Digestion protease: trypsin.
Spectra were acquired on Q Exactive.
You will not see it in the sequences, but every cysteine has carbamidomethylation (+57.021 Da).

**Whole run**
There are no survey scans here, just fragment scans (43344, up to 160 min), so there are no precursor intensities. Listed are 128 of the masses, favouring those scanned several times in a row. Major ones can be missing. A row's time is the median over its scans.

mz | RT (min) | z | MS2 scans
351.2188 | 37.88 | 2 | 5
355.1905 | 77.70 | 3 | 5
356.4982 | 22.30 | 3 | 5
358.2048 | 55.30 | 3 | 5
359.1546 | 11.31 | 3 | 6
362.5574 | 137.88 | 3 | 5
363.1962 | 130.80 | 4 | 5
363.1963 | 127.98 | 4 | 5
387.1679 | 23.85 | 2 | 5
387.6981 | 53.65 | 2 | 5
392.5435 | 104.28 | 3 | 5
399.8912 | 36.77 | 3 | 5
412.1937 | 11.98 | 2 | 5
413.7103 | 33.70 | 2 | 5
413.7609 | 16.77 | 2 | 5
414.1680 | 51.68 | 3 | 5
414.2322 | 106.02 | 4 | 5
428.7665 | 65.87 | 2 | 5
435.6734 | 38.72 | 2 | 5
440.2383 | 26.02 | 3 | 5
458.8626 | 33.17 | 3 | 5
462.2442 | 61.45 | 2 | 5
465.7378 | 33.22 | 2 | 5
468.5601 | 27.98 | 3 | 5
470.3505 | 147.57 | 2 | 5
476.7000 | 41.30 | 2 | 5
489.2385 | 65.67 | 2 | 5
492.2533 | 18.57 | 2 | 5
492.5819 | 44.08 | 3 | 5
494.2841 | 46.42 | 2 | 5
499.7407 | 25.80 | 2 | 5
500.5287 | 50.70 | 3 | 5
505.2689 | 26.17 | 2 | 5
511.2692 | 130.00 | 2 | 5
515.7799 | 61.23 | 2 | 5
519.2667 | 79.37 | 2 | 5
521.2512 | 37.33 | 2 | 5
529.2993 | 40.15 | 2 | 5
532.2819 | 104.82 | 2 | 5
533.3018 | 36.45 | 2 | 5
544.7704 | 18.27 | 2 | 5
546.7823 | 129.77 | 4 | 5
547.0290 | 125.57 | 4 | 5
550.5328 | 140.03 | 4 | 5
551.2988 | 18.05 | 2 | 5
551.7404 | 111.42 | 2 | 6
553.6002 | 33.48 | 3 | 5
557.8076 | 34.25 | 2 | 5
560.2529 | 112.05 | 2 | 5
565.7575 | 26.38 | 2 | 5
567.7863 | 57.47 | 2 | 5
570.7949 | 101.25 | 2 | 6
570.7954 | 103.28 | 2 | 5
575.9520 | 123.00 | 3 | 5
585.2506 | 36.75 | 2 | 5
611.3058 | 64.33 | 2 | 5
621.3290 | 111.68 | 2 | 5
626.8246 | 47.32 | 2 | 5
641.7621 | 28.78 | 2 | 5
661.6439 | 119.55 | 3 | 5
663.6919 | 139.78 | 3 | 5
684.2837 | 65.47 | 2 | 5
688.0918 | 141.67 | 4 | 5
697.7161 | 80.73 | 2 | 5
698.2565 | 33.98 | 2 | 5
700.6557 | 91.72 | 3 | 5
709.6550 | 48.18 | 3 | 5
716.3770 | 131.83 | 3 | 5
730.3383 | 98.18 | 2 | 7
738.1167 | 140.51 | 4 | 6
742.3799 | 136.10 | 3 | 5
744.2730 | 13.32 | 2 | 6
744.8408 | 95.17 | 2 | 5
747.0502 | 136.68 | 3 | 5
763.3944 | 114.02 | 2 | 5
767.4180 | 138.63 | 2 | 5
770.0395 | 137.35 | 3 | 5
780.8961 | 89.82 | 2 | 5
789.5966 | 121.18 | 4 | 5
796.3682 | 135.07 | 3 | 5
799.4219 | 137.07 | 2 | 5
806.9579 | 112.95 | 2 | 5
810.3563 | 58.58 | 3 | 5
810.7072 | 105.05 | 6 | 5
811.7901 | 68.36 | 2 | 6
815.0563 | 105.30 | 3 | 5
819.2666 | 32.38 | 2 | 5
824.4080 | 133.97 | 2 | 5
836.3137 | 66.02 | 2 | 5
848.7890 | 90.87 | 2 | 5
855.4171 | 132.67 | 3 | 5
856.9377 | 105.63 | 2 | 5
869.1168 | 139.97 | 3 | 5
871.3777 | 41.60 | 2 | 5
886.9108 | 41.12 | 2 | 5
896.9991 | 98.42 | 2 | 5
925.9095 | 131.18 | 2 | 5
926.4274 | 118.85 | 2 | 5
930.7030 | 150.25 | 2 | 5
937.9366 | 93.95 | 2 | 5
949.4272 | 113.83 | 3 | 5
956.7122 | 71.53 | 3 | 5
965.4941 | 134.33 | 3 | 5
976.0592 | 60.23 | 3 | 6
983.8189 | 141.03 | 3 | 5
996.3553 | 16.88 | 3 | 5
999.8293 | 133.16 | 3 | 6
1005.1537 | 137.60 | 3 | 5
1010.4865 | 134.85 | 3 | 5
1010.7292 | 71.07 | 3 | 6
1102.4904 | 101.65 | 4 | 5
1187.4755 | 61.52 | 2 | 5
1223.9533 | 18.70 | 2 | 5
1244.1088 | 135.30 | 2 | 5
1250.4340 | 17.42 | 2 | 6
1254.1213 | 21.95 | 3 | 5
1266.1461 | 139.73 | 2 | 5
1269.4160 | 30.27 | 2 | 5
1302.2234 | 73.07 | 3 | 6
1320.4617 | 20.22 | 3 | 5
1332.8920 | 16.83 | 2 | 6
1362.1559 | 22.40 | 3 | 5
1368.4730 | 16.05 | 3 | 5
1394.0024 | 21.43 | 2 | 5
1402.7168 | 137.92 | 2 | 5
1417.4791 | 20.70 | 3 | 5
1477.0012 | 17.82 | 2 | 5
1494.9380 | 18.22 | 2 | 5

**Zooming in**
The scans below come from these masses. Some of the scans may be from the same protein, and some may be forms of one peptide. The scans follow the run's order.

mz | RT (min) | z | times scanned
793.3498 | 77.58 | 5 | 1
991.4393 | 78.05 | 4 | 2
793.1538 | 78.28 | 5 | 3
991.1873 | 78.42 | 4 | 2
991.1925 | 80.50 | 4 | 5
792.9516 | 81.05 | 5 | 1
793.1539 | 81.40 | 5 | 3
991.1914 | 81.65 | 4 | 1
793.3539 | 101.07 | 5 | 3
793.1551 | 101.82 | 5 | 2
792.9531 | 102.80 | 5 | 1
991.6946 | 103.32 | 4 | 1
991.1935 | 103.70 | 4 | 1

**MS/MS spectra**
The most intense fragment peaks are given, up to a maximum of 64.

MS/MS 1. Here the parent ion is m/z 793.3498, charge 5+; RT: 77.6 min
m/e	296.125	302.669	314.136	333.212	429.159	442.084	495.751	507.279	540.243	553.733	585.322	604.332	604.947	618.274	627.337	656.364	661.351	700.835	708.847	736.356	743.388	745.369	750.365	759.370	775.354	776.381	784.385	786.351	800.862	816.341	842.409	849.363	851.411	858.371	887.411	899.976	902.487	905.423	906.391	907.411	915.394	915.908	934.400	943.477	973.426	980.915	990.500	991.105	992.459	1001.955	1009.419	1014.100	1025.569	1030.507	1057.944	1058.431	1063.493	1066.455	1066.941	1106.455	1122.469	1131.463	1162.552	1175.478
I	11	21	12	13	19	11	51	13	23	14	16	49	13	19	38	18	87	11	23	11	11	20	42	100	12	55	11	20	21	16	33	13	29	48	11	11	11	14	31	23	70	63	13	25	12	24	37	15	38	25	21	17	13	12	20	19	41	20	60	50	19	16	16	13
Potential peptides: {"VIEKDASEASKEETPSEN[+0.9840]GMNN[+0.9840]GDHEVASEDGPSSVSK": "high"}
Matched peaks:
ion	m/z
y3	333.21
y5	507.28
y6	604.33
y6^2	302.67
y7	661.35
y8	776.38
y9	905.42
y10	992.46
y11	1063.49
y12	1162.55
y16^2	800.86
y17^2	858.37
y18^2	915.39
y19^2	980.92
y20^2	1009.42
y21^2	1066.94
y22^2	1131.46
b5	585.32
b6	656.36
b7	743.39
b9	943.48
b10	1030.51
b13^2	708.85
b14^2	759.37
b16^2	851.41
b19^2	1001.96
b26^3	934.40
b28^3	991.11
y9-H2O	887.41
y17-H2O^2	849.36
y18-H2O^2	906.39
y21-H2O^2	1057.94
y21-NH3^2	1058.43
y22-H2O^2	1122.47
b14-H2O^2	750.37
b16-H2O^2	842.41
b17-NH3^2	907.41
internal PSE-H2O	296.13
internal PSE	314.14
internal PSEN[+0.9840]	429.16

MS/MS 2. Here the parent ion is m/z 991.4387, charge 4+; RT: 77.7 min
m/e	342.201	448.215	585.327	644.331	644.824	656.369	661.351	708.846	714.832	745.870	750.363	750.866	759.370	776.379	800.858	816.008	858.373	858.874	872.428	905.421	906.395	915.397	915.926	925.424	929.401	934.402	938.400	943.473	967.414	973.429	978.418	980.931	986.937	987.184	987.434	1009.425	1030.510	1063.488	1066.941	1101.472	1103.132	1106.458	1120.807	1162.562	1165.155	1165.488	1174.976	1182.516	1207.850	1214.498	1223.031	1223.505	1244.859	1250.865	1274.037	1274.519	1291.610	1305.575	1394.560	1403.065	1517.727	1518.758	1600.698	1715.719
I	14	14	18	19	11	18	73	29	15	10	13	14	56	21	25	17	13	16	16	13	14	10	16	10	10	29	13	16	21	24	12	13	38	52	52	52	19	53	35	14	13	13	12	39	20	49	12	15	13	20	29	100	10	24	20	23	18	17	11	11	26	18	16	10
The same neutral mass as scan 1, at another charge and at about the same time. Recurring here: that scan's y11, y12, y16^2, y17^2, y18^2, y19^2, y20^2 and y21^2.
Potential peptides: {"VIEKDASEASKEETPSEN[+0.9840]GMNN[+0.9840]GDHEVASEDGPSSVSK": "very high"}
Matched peaks:
ion	m/z
y7	661.35
y8	776.38
y9	905.42
y11	1063.49
y12	1162.56
y13	1291.61
y14^2	714.83
y16	1600.70
y16^2	800.86
y17	1715.72
y17^2	858.37
y18^2	915.40
y19^2	980.93
y20^2	1009.43
y21^2	1066.94
y23^2	1174.98
y24^2	1223.51
y24^3	816.01
y25^2	1274.04
y27^2	1403.07
y28^3	978.42
y32^3	1103.13
y34^3	1165.16
y35^3	1207.85
y36^3	1250.87
y36^4	938.40
b3	342.20
b5	585.33
b6	656.37
b8	872.43
b9	943.47
b10	1030.51
b12^2	644.33
b13^2	708.85
b14	1517.73
b14^2	759.37
b17^2	915.93
b18^2	973.43
b26^3	934.40
b27^3	967.41
b31^3	1101.47
y18-H2O^2	906.40
y24-H2O^2	1214.50
y27-NH3^2	1394.56
b14-H2O^2	750.36
b14-NH3^2	750.87
prec-H2O^4	986.94
prec-NH3^4	987.18
y17^2 iso1	858.87
prec-NH3^4 iso1	987.43
y34^3 iso1	1165.49

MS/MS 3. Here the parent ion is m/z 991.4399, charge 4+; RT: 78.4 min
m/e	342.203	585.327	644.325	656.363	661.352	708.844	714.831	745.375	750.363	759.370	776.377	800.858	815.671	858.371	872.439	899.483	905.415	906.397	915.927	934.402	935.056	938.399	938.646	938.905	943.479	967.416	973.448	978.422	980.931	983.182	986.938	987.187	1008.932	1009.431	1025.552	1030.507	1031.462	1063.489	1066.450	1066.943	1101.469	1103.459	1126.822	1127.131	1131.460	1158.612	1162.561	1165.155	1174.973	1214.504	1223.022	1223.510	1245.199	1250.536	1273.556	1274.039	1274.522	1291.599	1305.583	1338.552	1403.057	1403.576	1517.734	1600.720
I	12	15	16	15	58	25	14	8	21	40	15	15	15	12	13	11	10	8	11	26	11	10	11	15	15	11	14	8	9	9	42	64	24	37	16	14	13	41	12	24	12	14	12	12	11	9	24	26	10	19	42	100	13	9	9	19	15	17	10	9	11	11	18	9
The same precursor as scan 2. The peaks in common include scan 2's y21^2, y23^2, y24^2, y25^2, y27^2, y28^3, y34^3 and y36^4.
Potential peptides: {"VIEKDASEASKEETPSEN[+0.9840]GMNN[+0.9840]GDHEVASEDGPSSVSK": "high"}
Matched peaks:
ion	m/z
y7	661.35
y8	776.38
y9	905.42
y11	1063.49
y12	1162.56
y13	1291.60
y14^2	714.83
y16	1600.72
y16^2	800.86
y17^2	858.37
y19^2	980.93
y20^2	1009.43
y21^2	1066.94
y22^2	1131.46
y23^2	1174.97
y24^2	1223.51
y25^2	1274.04
y26^2	1338.55
y27^2	1403.06
y28^3	978.42
y33^3	1126.82
y34^3	1165.16
y36^4	938.40
b3	342.20
b5	585.33
b6	656.36
b8	872.44
b9	943.48
b10	1030.51
b11	1158.61
b12^2	644.33
b13^2	708.84
b14	1517.73
b14^2	759.37
b17^2	915.93
b18^2	973.45
b26^3	934.40
b27^3	967.42
b31^3	1101.47
y18-H2O^2	906.40
y24-H2O^2	1214.50
b14-H2O^2	750.36
prec-H2O^4	986.94
prec-NH3^4	987.19
y36^4 iso1	938.65

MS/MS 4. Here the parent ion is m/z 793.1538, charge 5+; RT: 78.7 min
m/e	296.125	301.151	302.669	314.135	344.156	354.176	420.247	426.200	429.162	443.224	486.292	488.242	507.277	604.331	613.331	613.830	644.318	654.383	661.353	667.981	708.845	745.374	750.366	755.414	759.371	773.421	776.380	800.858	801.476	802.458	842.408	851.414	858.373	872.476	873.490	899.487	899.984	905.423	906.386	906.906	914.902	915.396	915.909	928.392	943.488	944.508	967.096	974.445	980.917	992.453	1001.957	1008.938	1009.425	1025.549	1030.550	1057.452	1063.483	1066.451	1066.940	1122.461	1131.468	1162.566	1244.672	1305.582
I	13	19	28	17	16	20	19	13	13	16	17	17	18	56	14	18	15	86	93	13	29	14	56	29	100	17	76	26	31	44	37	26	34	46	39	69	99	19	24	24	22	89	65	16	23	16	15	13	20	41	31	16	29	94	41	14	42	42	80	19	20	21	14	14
Compared with scan 1, this peptide measures about 0.98 Da lighter. The peaks in common include scan 1's y10, y11, y12, y16^2, y17^2, y18^2, y19^2 and y20^2. Shifted by that mass, divided by the ion's charge: that scan's y21^2 to 1066.45.
Potential peptides: {"VIEKDASEASKEETPSENGMNN[+0.9840]GDHEVASEDGPSSVSK": "high", "VIEKDASEASKEETPSEN[+0.9840]GMNNGDHEVASEDGPSSVSK": "very low"}
Matched peaks, taking the likeliest candidate:
ion	m/z
y4	420.25
y5	507.28
y6	604.33
y6^2	302.67
y7	661.35
y8	776.38
y9	905.42
y10	992.45
y11	1063.48
y12	1162.57
y16^2	800.86
y17^2	858.37
y18^2	915.40
y19^2	980.92
y20^2	1009.43
y21^2	1066.45
b13^2	708.85
b14^2	759.37
b16^2	851.41
b19^3	667.98
b27^3	967.10
y10-H2O	974.45
y18-H2O^2	906.39
y21-H2O^2	1057.45
y22-NH3^2	1122.46
b14-H2O^2	750.37
b16-H2O^2	842.41
internal PSE-H2O	296.13
internal PSE	314.14

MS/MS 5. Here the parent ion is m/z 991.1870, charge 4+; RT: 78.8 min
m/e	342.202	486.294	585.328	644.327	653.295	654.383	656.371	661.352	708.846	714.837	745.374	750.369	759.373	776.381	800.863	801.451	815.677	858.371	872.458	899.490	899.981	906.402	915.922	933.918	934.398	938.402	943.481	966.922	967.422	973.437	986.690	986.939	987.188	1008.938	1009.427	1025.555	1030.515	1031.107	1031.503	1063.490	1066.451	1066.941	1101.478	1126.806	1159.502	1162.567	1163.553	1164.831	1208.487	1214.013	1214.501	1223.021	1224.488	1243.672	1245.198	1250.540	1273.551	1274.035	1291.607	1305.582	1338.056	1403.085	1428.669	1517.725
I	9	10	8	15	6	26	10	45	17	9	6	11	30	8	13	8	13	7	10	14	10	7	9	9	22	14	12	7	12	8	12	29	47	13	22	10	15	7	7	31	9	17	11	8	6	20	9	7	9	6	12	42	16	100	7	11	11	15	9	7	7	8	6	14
The same neutral mass as scan 4, in a different charge state and at about the same time. Recurring here: scan 4's y7, y8, y11, y12, y16^2, y17^2, y20^2 and y21^2.
Potential peptides: {"VIEKDASEASKEETPSENGMNN[+0.9840]GDHEVASEDGPSSVSK": "moderate", "VIEKDASEASKEETPSEN[+0.9840]GMNNGDHEVASEDGPSSVSK": "very low"}
Matched peaks, taking the likeliest candidate:
ion	m/z
y7	661.35
y8	776.38
y11	1063.49
y12	1162.57
y13	1291.61
y14	1428.67
y14^2	714.84
y16^2	800.86
y17^2	858.37
y20^2	1009.43
y21^2	1066.45
y24^2	1223.02
y24^3	815.68
y25^2	1273.55
y26^2	1338.06
y34^3	1164.83
y36^3	1250.54
b3	342.20
b5	585.33
b6	656.37
b9	943.48
b10	1030.52
b12^2	644.33
b13^2	708.85
b14	1517.73
b14^2	759.37
b17^2	915.92
y18-H2O^2	906.40
y24-H2O^2	1214.01
y24-NH3^2	1214.50
b14-H2O^2	750.37
prec-H2O^4	986.69
prec-NH3^4	986.94
prec-NH3^4 iso1	987.19

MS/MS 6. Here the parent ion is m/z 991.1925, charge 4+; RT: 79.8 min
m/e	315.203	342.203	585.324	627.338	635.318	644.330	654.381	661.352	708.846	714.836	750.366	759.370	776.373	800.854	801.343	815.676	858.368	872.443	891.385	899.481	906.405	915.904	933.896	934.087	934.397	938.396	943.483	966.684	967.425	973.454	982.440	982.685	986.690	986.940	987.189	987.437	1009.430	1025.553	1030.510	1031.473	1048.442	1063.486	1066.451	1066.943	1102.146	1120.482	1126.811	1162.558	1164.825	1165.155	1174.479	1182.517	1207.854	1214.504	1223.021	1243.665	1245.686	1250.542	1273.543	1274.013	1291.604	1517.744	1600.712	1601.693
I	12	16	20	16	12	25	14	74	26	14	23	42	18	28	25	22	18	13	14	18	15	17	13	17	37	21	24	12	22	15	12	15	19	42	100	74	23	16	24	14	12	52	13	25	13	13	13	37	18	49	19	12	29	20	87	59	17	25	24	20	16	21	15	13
Same neutral mass as scan 4, at another charge. Shared peaks include that scan's y7, y8, y11, y12, y16^2, y17^2, y20^2 and y21^2.
Potential peptides: {"VIEKDASEASKEETPSENGMNN[+0.9840]GDHEVASEDGPSSVSK": "moderate", "VIEKDASEASKEETPSEN[+0.9840]GMNNGDHEVASEDGPSSVSK": "very low"}
Matched peaks, taking the likeliest candidate:
ion	m/z
y7	661.35
y8	776.37
y11	1063.49
y12	1162.56
y13	1291.60
y14^2	714.84
y16	1600.71
y16^2	800.85
y17^2	858.37
y20^2	1009.43
y21^2	1066.45
y23^2	1174.48
y24^2	1223.02
y24^3	815.68
y25^2	1273.54
y34^3	1164.83
y36^3	1250.54
b3	342.20
b5	585.32
b8	872.44
b9	943.48
b10	1030.51
b12^2	644.33
b13^2	708.85
b14	1517.74
b14^2	759.37
y3-H2O	315.20
y18-H2O^2	906.41
y24-NH3^2	1214.50
y31-NH3^2	1601.69
b12-H2O^2	635.32
b14-H2O^2	750.37
prec-H2O^4	986.69
prec-NH3^4	986.94
prec-NH3^4 iso1	987.19
prec-NH3^4 iso2	987.44
y34^3 iso1	1165.16

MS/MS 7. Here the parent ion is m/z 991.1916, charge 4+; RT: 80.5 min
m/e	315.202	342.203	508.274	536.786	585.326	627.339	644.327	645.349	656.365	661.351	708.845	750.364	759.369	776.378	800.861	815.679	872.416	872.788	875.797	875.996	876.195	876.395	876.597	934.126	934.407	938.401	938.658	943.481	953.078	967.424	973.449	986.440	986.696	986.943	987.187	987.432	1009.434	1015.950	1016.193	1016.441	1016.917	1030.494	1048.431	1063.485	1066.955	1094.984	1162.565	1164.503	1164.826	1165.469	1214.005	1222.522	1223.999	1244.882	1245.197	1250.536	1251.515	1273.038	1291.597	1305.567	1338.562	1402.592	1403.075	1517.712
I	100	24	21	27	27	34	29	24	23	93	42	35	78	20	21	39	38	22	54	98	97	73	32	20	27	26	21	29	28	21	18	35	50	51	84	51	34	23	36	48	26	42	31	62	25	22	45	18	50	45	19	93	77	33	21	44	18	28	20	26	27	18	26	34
Potential peptides: {"VIEKDASEASKEETPSEN[+0.9840]GMNNGDHEVASEDGPSSVSK": "low", "VIEKDASEASKEETPSENGMNN[+0.9840]GDHEVASEDGPSSVSK": "very low", "VIEKDASEASKEETPSENGMNNGDHEVASEDGPSSVSK via the M+1 peak": "very low"}
Matched peaks, taking the likeliest candidate:
ion	m/z
y7	661.35
y8	776.38
y11	1063.49
y12	1162.57
y13	1291.60
y16^2	800.86
y24^3	815.68
y27^2	1402.59
y34^3	1164.83
y36^3	1250.54
b3	342.20
b5	585.33
b6	656.37
b9	943.48
b10	1030.49
b12^2	644.33
b13^2	708.85
b14	1517.71
b14^2	759.37
b18^2	973.45
y3-H2O	315.20
y23-H2O^2	1165.47
y24-H2O^2	1214.01
b14-H2O^2	750.36
prec-H2O^4	986.70
prec-NH3^4	986.94
prec-NH3^4 iso1	987.19
prec-NH3^4 iso2	987.43

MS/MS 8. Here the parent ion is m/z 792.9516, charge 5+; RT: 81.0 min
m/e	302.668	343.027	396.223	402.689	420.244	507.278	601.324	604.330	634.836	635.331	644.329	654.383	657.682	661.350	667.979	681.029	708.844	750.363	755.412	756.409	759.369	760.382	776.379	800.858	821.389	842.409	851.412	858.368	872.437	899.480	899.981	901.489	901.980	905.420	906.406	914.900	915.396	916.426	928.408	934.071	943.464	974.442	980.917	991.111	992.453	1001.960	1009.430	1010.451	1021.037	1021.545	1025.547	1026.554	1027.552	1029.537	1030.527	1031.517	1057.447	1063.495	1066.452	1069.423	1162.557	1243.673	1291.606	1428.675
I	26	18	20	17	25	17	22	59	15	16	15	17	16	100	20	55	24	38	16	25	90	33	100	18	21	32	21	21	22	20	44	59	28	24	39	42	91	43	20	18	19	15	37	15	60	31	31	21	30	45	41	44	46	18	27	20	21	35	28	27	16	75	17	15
Relative to scan 4, the neutral mass is about 1.01 Da lighter. The peaks in common include scan 4's y6^2, y7, y8, y9, y10, y11, y12 and y16^2. Moved by the same mass, divided by the ion's charge: scan 4's y18^2 to 914.90.
Potential peptides: {"VIEKDASEASKEETPSENGMNNGDHEVASEDGPSSVSK": "high"}
Matched peaks:
ion	m/z
y4	420.24
y5	507.28
y6	604.33
y6^2	302.67
y7	661.35
y8	776.38
y9	905.42
y10	992.45
y11	1063.50
y12	1162.56
y13	1291.61
y16^2	800.86
y18^2	914.90
b8	872.44
b9	943.46
b12^2	644.33
b13^2	708.84
b14^2	759.37
b16^2	851.41
b19^3	667.98
y10-H2O	974.44
y21-NH3^2	1057.45
b14-H2O^2	750.36
b16-H2O^2	842.41
y18^2 iso1	915.40

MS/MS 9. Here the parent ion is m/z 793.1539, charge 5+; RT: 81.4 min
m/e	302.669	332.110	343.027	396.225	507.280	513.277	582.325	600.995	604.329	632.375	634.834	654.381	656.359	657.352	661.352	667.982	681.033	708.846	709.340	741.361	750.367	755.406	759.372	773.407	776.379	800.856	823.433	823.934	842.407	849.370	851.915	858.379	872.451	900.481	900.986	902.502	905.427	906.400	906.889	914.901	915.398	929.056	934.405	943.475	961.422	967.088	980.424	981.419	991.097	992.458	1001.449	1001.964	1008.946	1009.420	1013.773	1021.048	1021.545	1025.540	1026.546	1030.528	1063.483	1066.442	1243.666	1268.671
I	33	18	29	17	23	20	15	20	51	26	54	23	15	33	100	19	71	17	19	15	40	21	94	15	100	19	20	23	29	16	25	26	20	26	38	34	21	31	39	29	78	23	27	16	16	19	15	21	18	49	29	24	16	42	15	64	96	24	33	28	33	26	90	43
Potential peptides: {"VIEKDASEASKEETPSENGMNN[+0.9840]GDHEVASEDGPSSVSK": "low", "VIEKDASEASKEETPSEN[+0.9840]GMNNGDHEVASEDGPSSVSK": "low"}
Matched peaks, taking the likeliest candidate:
ion	m/z
y5	507.28
y6	604.33
y6^2	302.67
y7	661.35
y8	776.38
y9	905.43
y10	992.46
y11	1063.48
y16^2	800.86
y17^2	858.38
y18^2	915.40
y20^2	1009.42
y21^2	1066.44
y25^3	849.37
b6	656.36
b8	872.45
b9	943.48
b13^2	708.85
b14^2	759.37
b19^2	1001.45
b19^3	667.98
b27^3	967.09
y18-H2O^2	906.40
y18-NH3^2	906.89
b14-H2O^2	750.37
b16-H2O^2	842.41
internal SED	332.11

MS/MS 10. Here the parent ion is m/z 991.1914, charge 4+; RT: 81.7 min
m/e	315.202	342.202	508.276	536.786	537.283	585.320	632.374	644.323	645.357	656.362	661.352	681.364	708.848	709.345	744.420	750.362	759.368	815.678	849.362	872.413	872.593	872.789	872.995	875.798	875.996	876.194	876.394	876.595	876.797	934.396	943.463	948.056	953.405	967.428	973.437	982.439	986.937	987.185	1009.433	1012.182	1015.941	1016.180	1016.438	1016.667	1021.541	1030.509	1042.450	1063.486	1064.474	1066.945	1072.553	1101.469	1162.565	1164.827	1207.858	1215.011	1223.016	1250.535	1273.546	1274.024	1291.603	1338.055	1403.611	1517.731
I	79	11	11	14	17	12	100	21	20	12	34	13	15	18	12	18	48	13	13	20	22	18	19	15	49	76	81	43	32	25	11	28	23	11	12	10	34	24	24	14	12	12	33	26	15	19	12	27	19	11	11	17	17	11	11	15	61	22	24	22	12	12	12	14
Potential peptides: {"VIEKDASEASKEETPSENGMNN[+0.9840]GDHEVASEDGPSSVSK": "low", "VIEKDASEASKEETPSEN[+0.9840]GMNNGDHEVASEDGPSSVSK": "low", "VIEKDASEASKEETPSENGMN[+0.9840]NGDHEVASEDGPSSVSK": "very low"}
Matched peaks, taking the likeliest candidate:
ion	m/z
y7	661.35
y11	1063.49
y12	1162.57
y13	1291.60
y20^2	1009.43
y24^2	1223.02
y24^3	815.68
y25^2	1273.55
y25^3	849.36
y26^2	1338.06
y34^3	1164.83
y36^3	1250.54
b3	342.20
b5	585.32
b6	656.36
b9	943.46
b10	1030.51
b12^2	644.32
b13^2	708.85
b14	1517.73
b14^2	759.37
y3-H2O	315.20
b14-H2O^2	750.36
prec-NH3^4	986.94
b13^2 iso1	709.35
prec-NH3^4 iso1	987.19

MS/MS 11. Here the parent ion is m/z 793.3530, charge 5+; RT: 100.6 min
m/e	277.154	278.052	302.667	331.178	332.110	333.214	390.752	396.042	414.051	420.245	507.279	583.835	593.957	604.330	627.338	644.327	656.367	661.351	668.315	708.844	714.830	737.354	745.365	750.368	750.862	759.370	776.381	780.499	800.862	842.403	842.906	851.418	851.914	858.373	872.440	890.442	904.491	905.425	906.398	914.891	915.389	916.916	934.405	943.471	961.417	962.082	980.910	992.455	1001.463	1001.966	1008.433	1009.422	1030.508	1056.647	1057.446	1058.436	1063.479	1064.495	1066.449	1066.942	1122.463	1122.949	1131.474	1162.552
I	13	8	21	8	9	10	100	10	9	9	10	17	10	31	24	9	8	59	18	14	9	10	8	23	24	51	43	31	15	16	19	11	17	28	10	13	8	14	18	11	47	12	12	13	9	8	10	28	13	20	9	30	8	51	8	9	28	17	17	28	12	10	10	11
Potential peptides: {"VIEKDASEASKEETPSENGMNN[+0.9840]GDHEVASEDGPSSVSK via the M+1 peak": "moderate", "VIEKDASEASKEETPSEN[+0.9840]GMNN[+0.9840]GDHEVASEDGPSSVSK": "very low"}
Matched peaks, taking the likeliest candidate:
ion	m/z
y3	333.21
y4	420.25
y5	507.28
y6	604.33
y6^2	302.67
y7	661.35
y7^2	331.18
y8	776.38
y9	905.43
y10	992.46
y11	1063.48
y12	1162.55
y14^2	714.83
y16^2	800.86
y17^2	858.37
y18^2	915.39
y19^2	980.91
y20^2	1009.42
y21^2	1066.45
b6	656.37
b8	872.44
b9	943.47
b10	1030.51
b12^2	644.33
b13^2	708.84
b14^2	759.37
b16^2	851.42
b19^2	1001.46
y18-H2O^2	906.40
y21-H2O^2	1057.45
y22-NH3^2	1122.46
b14-H2O^2	750.37
b14-NH3^2	750.86
b16-H2O^2	842.40
b16-NH3^2	842.91
internal SED	332.11
b16^2 iso1	851.91
b19^2 iso1	1001.97
y21^2 iso1	1066.94

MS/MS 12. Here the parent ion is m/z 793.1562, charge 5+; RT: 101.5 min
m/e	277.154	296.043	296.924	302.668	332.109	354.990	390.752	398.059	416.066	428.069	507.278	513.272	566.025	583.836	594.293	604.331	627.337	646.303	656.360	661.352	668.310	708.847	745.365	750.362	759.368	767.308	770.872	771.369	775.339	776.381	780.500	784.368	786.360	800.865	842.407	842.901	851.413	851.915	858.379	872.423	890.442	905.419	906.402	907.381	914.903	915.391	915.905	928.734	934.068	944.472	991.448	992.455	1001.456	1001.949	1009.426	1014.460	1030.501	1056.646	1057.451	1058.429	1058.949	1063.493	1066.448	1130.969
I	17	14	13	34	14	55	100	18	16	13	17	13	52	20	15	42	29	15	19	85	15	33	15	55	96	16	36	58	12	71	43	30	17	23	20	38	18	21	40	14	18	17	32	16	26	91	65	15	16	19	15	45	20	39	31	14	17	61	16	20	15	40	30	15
The same precursor as scan 4, but 23 min later. Shared peaks include scan 4's y9, y10, y11, y16^2, y17^2, y18^2, y20^2 and y21^2.
Potential peptides: {"VIEKDASEASKEETPSENGMNN[+0.9840]GDHEVASEDGPSSVSK": "high", "VIEKDASEASKEETPSENGMN[+0.9840]NGDHEVASEDGPSSVSK": "very low"}
Matched peaks, taking the likeliest candidate:
ion	m/z
y5	507.28
y6	604.33
y6^2	302.67
y7	661.35
y8	776.38
y9	905.42
y10	992.46
y11	1063.49
y13^2	646.30
y16^2	800.87
y17^2	858.38
y18^2	915.39
y20^2	1009.43
y21^2	1066.45
y22^2	1130.97
b6	656.36
b10	1030.50
b13^2	708.85
b14^2	759.37
b16^2	851.41
b19^2	1001.46
b26^3	934.07
y21-H2O^2	1057.45
b14-H2O^2	750.36
b16-H2O^2	842.41
b16-NH3^2	842.90
internal SED	332.11
b16^2 iso1	851.92
b19^2 iso1	1001.95

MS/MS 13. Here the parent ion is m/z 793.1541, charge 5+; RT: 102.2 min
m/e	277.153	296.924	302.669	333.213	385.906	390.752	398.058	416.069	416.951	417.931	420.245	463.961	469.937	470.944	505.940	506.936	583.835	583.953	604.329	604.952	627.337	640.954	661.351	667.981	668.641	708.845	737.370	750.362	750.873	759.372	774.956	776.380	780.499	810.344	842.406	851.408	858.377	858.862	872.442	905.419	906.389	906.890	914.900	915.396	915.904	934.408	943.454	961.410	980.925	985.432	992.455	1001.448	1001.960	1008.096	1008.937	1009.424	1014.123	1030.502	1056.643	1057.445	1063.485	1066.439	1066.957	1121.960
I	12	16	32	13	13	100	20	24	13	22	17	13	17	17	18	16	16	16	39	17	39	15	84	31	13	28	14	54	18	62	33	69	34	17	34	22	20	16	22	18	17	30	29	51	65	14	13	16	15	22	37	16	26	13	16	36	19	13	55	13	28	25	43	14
Same precursor as scan 4, but 24 min later. Shared peaks include that scan's y9, y10, y11, y17^2, y18^2, y19^2, y20^2 and y21^2.
Potential peptides: {"VIEKDASEASKEETPSENGMNN[+0.9840]GDHEVASEDGPSSVSK": "low", "VIEKDASEASKEETPSEN[+0.9840]GMNNGDHEVASEDGPSSVSK": "very low"}
Matched peaks, taking the likeliest candidate:
ion	m/z
y3	333.21
y4	420.25
y6	604.33
y6^2	302.67
y7	661.35
y8	776.38
y9	905.42
y10	992.46
y11	1063.49
y17^2	858.38
y18^2	915.40
y19^2	980.93
y20^2	1009.42
y21^2	1066.44
b8	872.44
b10	1030.50
b13^2	708.85
b14^2	759.37
b16^2	851.41
b19^3	667.98
y18-H2O^2	906.39
y18-NH3^2	906.89
y21-H2O^2	1057.45
y22-H2O^2	1121.96
b14-H2O^2	750.36
b16-H2O^2	842.41
y18^2 iso1	915.90

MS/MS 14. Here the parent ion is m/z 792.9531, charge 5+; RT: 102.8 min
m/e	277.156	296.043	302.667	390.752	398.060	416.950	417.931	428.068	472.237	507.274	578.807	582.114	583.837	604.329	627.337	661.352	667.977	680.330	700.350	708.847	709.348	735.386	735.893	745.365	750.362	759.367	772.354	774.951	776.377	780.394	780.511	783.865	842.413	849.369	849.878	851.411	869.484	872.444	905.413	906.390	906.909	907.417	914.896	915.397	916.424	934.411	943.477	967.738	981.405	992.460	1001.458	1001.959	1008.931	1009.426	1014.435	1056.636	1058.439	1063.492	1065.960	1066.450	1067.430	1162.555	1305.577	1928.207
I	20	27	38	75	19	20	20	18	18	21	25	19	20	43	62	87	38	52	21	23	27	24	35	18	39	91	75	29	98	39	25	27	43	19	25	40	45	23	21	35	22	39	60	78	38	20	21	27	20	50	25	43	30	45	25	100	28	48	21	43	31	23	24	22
The same precursor as scan 8, but 22 min later. Recurring here: scan 8's y6^2, y7, y8, y9, y10, y11, y12 and y18^2.
Potential peptides: {"VIEKDASEASKEETPSENGMNNGDHEVASEDGPSSVSK": "high"}
Matched peaks:
ion	m/z
y5	507.27
y6	604.33
y6^2	302.67
y7	661.35
y8	776.38
y9	905.41
y10	992.46
y11	1063.49
y12	1162.56
y15^2	772.35
y18^2	914.90
y20^2	1008.93
y21^2	1065.96
b8	872.44
b9	943.48
b9^2	472.24
b13^2	708.85
b14^2	759.37
b16^2	851.41
b19^2	1001.46
b19^3	667.98
y17-NH3^2	849.37
y18-NH3^2	906.39
b14-H2O^2	750.36
b16-H2O^2	842.41
b17-NH3^2	907.42
b13^2 iso1	709.35
y17-NH3^2 iso1	849.88
y18^2 iso1	915.40
b19^2 iso1	1001.96
y20^2 iso1	1009.43

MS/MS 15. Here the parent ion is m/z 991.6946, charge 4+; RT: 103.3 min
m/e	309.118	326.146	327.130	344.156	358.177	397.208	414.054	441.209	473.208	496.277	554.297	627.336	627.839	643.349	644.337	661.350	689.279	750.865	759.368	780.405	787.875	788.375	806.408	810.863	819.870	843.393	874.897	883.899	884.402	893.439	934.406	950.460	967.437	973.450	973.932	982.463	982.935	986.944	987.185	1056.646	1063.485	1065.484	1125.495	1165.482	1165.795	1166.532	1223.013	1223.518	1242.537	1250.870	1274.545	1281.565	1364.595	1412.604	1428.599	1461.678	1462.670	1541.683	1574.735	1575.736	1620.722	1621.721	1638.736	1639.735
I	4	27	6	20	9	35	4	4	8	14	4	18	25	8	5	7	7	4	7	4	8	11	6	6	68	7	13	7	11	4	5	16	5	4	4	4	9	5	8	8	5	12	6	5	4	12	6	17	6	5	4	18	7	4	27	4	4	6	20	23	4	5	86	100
Potential peptides: {"VIEKDASEASKEETPSEN[+0.9840]GMNNGDHEVASEDGPSSVSK via the M+2 peak": "low", "VIEKDASEASKEETPSENGMNN[+0.9840]GDHEVASEDGPSSVSK via the M+2 peak": "very low"}
Matched peaks, taking the likeliest candidate:
ion	m/z
y7	661.35
y11	1063.49
y24^2	1223.01
b12^2	644.34
b14^2	759.37
b18^2	973.45
y7-H2O	643.35
y23-H2O^2	1165.48
b14-NH3^2	750.87
prec-NH3^4	986.94
y24^2 iso1	1223.52

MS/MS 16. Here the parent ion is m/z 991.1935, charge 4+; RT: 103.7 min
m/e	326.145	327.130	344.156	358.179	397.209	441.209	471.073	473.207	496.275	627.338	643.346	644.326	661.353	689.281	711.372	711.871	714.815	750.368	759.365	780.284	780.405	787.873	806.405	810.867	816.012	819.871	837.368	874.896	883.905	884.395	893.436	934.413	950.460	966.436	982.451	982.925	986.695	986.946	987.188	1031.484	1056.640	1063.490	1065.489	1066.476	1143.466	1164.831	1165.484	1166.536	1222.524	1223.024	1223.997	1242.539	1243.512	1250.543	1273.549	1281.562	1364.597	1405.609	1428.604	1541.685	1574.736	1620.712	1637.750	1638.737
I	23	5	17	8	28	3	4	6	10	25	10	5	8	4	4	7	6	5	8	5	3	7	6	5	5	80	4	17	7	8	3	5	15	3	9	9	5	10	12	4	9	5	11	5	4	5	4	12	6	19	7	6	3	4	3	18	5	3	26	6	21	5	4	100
Potential peptides: {"VIEKDASEASKEETPSENGMNNGDHEVASEDGPSSVSK via the M+1 peak": "very low", "VIEKDASEASKEETPSENGMNN[+0.9840]GDHEVASEDGPSSVSK": "very low", "VIEKDASEASKEETPSEN[+0.9840]GMNNGDHEVASEDGPSSVSK": "very low"}
Matched peaks, taking the likeliest candidate:
ion	m/z
y7	661.35
y11	1063.49
y24^2	1222.52
b12^2	644.33
b14^2	759.37
y7-H2O	643.35
y23-NH3^2	1165.48
b14-H2O^2	750.37
prec-NH3^4	986.70
prec-NH3^4 iso1	986.95
prec-NH3^4 iso2	987.19
y24^2 iso1	1223.02

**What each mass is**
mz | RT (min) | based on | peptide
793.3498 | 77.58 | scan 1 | VIEKDASEASKEETPSEN[+0.9840]GMNN[+0.9840]GDHEVASEDGPSSVSK
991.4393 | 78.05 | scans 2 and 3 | VIEKDASEASKEETPSEN[+0.9840]GMNN[+0.9840]GDHEVASEDGPSSVSK
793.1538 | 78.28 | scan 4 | VIEKDASEASKEETPSENGMNN[+0.9840]GDHEVASEDGPSSVSK (site uncertain)
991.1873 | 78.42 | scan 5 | VIEKDASEASKEETPSENGMNN[+0.9840]GDHEVASEDGPSSVSK (site uncertain)
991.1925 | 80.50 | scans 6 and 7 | VIEKDASEASKEETPSENGMNN[+0.9840]GDHEVASEDGPSSVSK (site uncertain)
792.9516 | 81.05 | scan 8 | VIEKDASEASKEETPSENGMNNGDHEVASEDGPSSVSK
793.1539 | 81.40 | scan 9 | VIEKDASEASKEETPSENGMNN[+0.9840]GDHEVASEDGPSSVSK (only a guess)
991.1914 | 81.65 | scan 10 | VIEKDASEASKEETPSENGMNN[+0.9840]GDHEVASEDGPSSVSK (site uncertain)
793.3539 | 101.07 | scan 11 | VIEKDASEASKEETPSENGMNN[+0.9840]GDHEVASEDGPSSVSK via the M+1 peak (uncertain)
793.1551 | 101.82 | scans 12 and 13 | VIEKDASEASKEETPSENGMNN[+0.9840]GDHEVASEDGPSSVSK (site uncertain)
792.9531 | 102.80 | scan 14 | VIEKDASEASKEETPSENGMNNGDHEVASEDGPSSVSK
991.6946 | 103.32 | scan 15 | VIEKDASEASKEETPSEN[+0.9840]GMNNGDHEVASEDGPSSVSK via the M+2 peak (uncertain)
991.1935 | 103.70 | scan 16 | VIEKDASEASKEETPSENGMNNGDHEVASEDGPSSVSK via the M+1 peak (only a guess)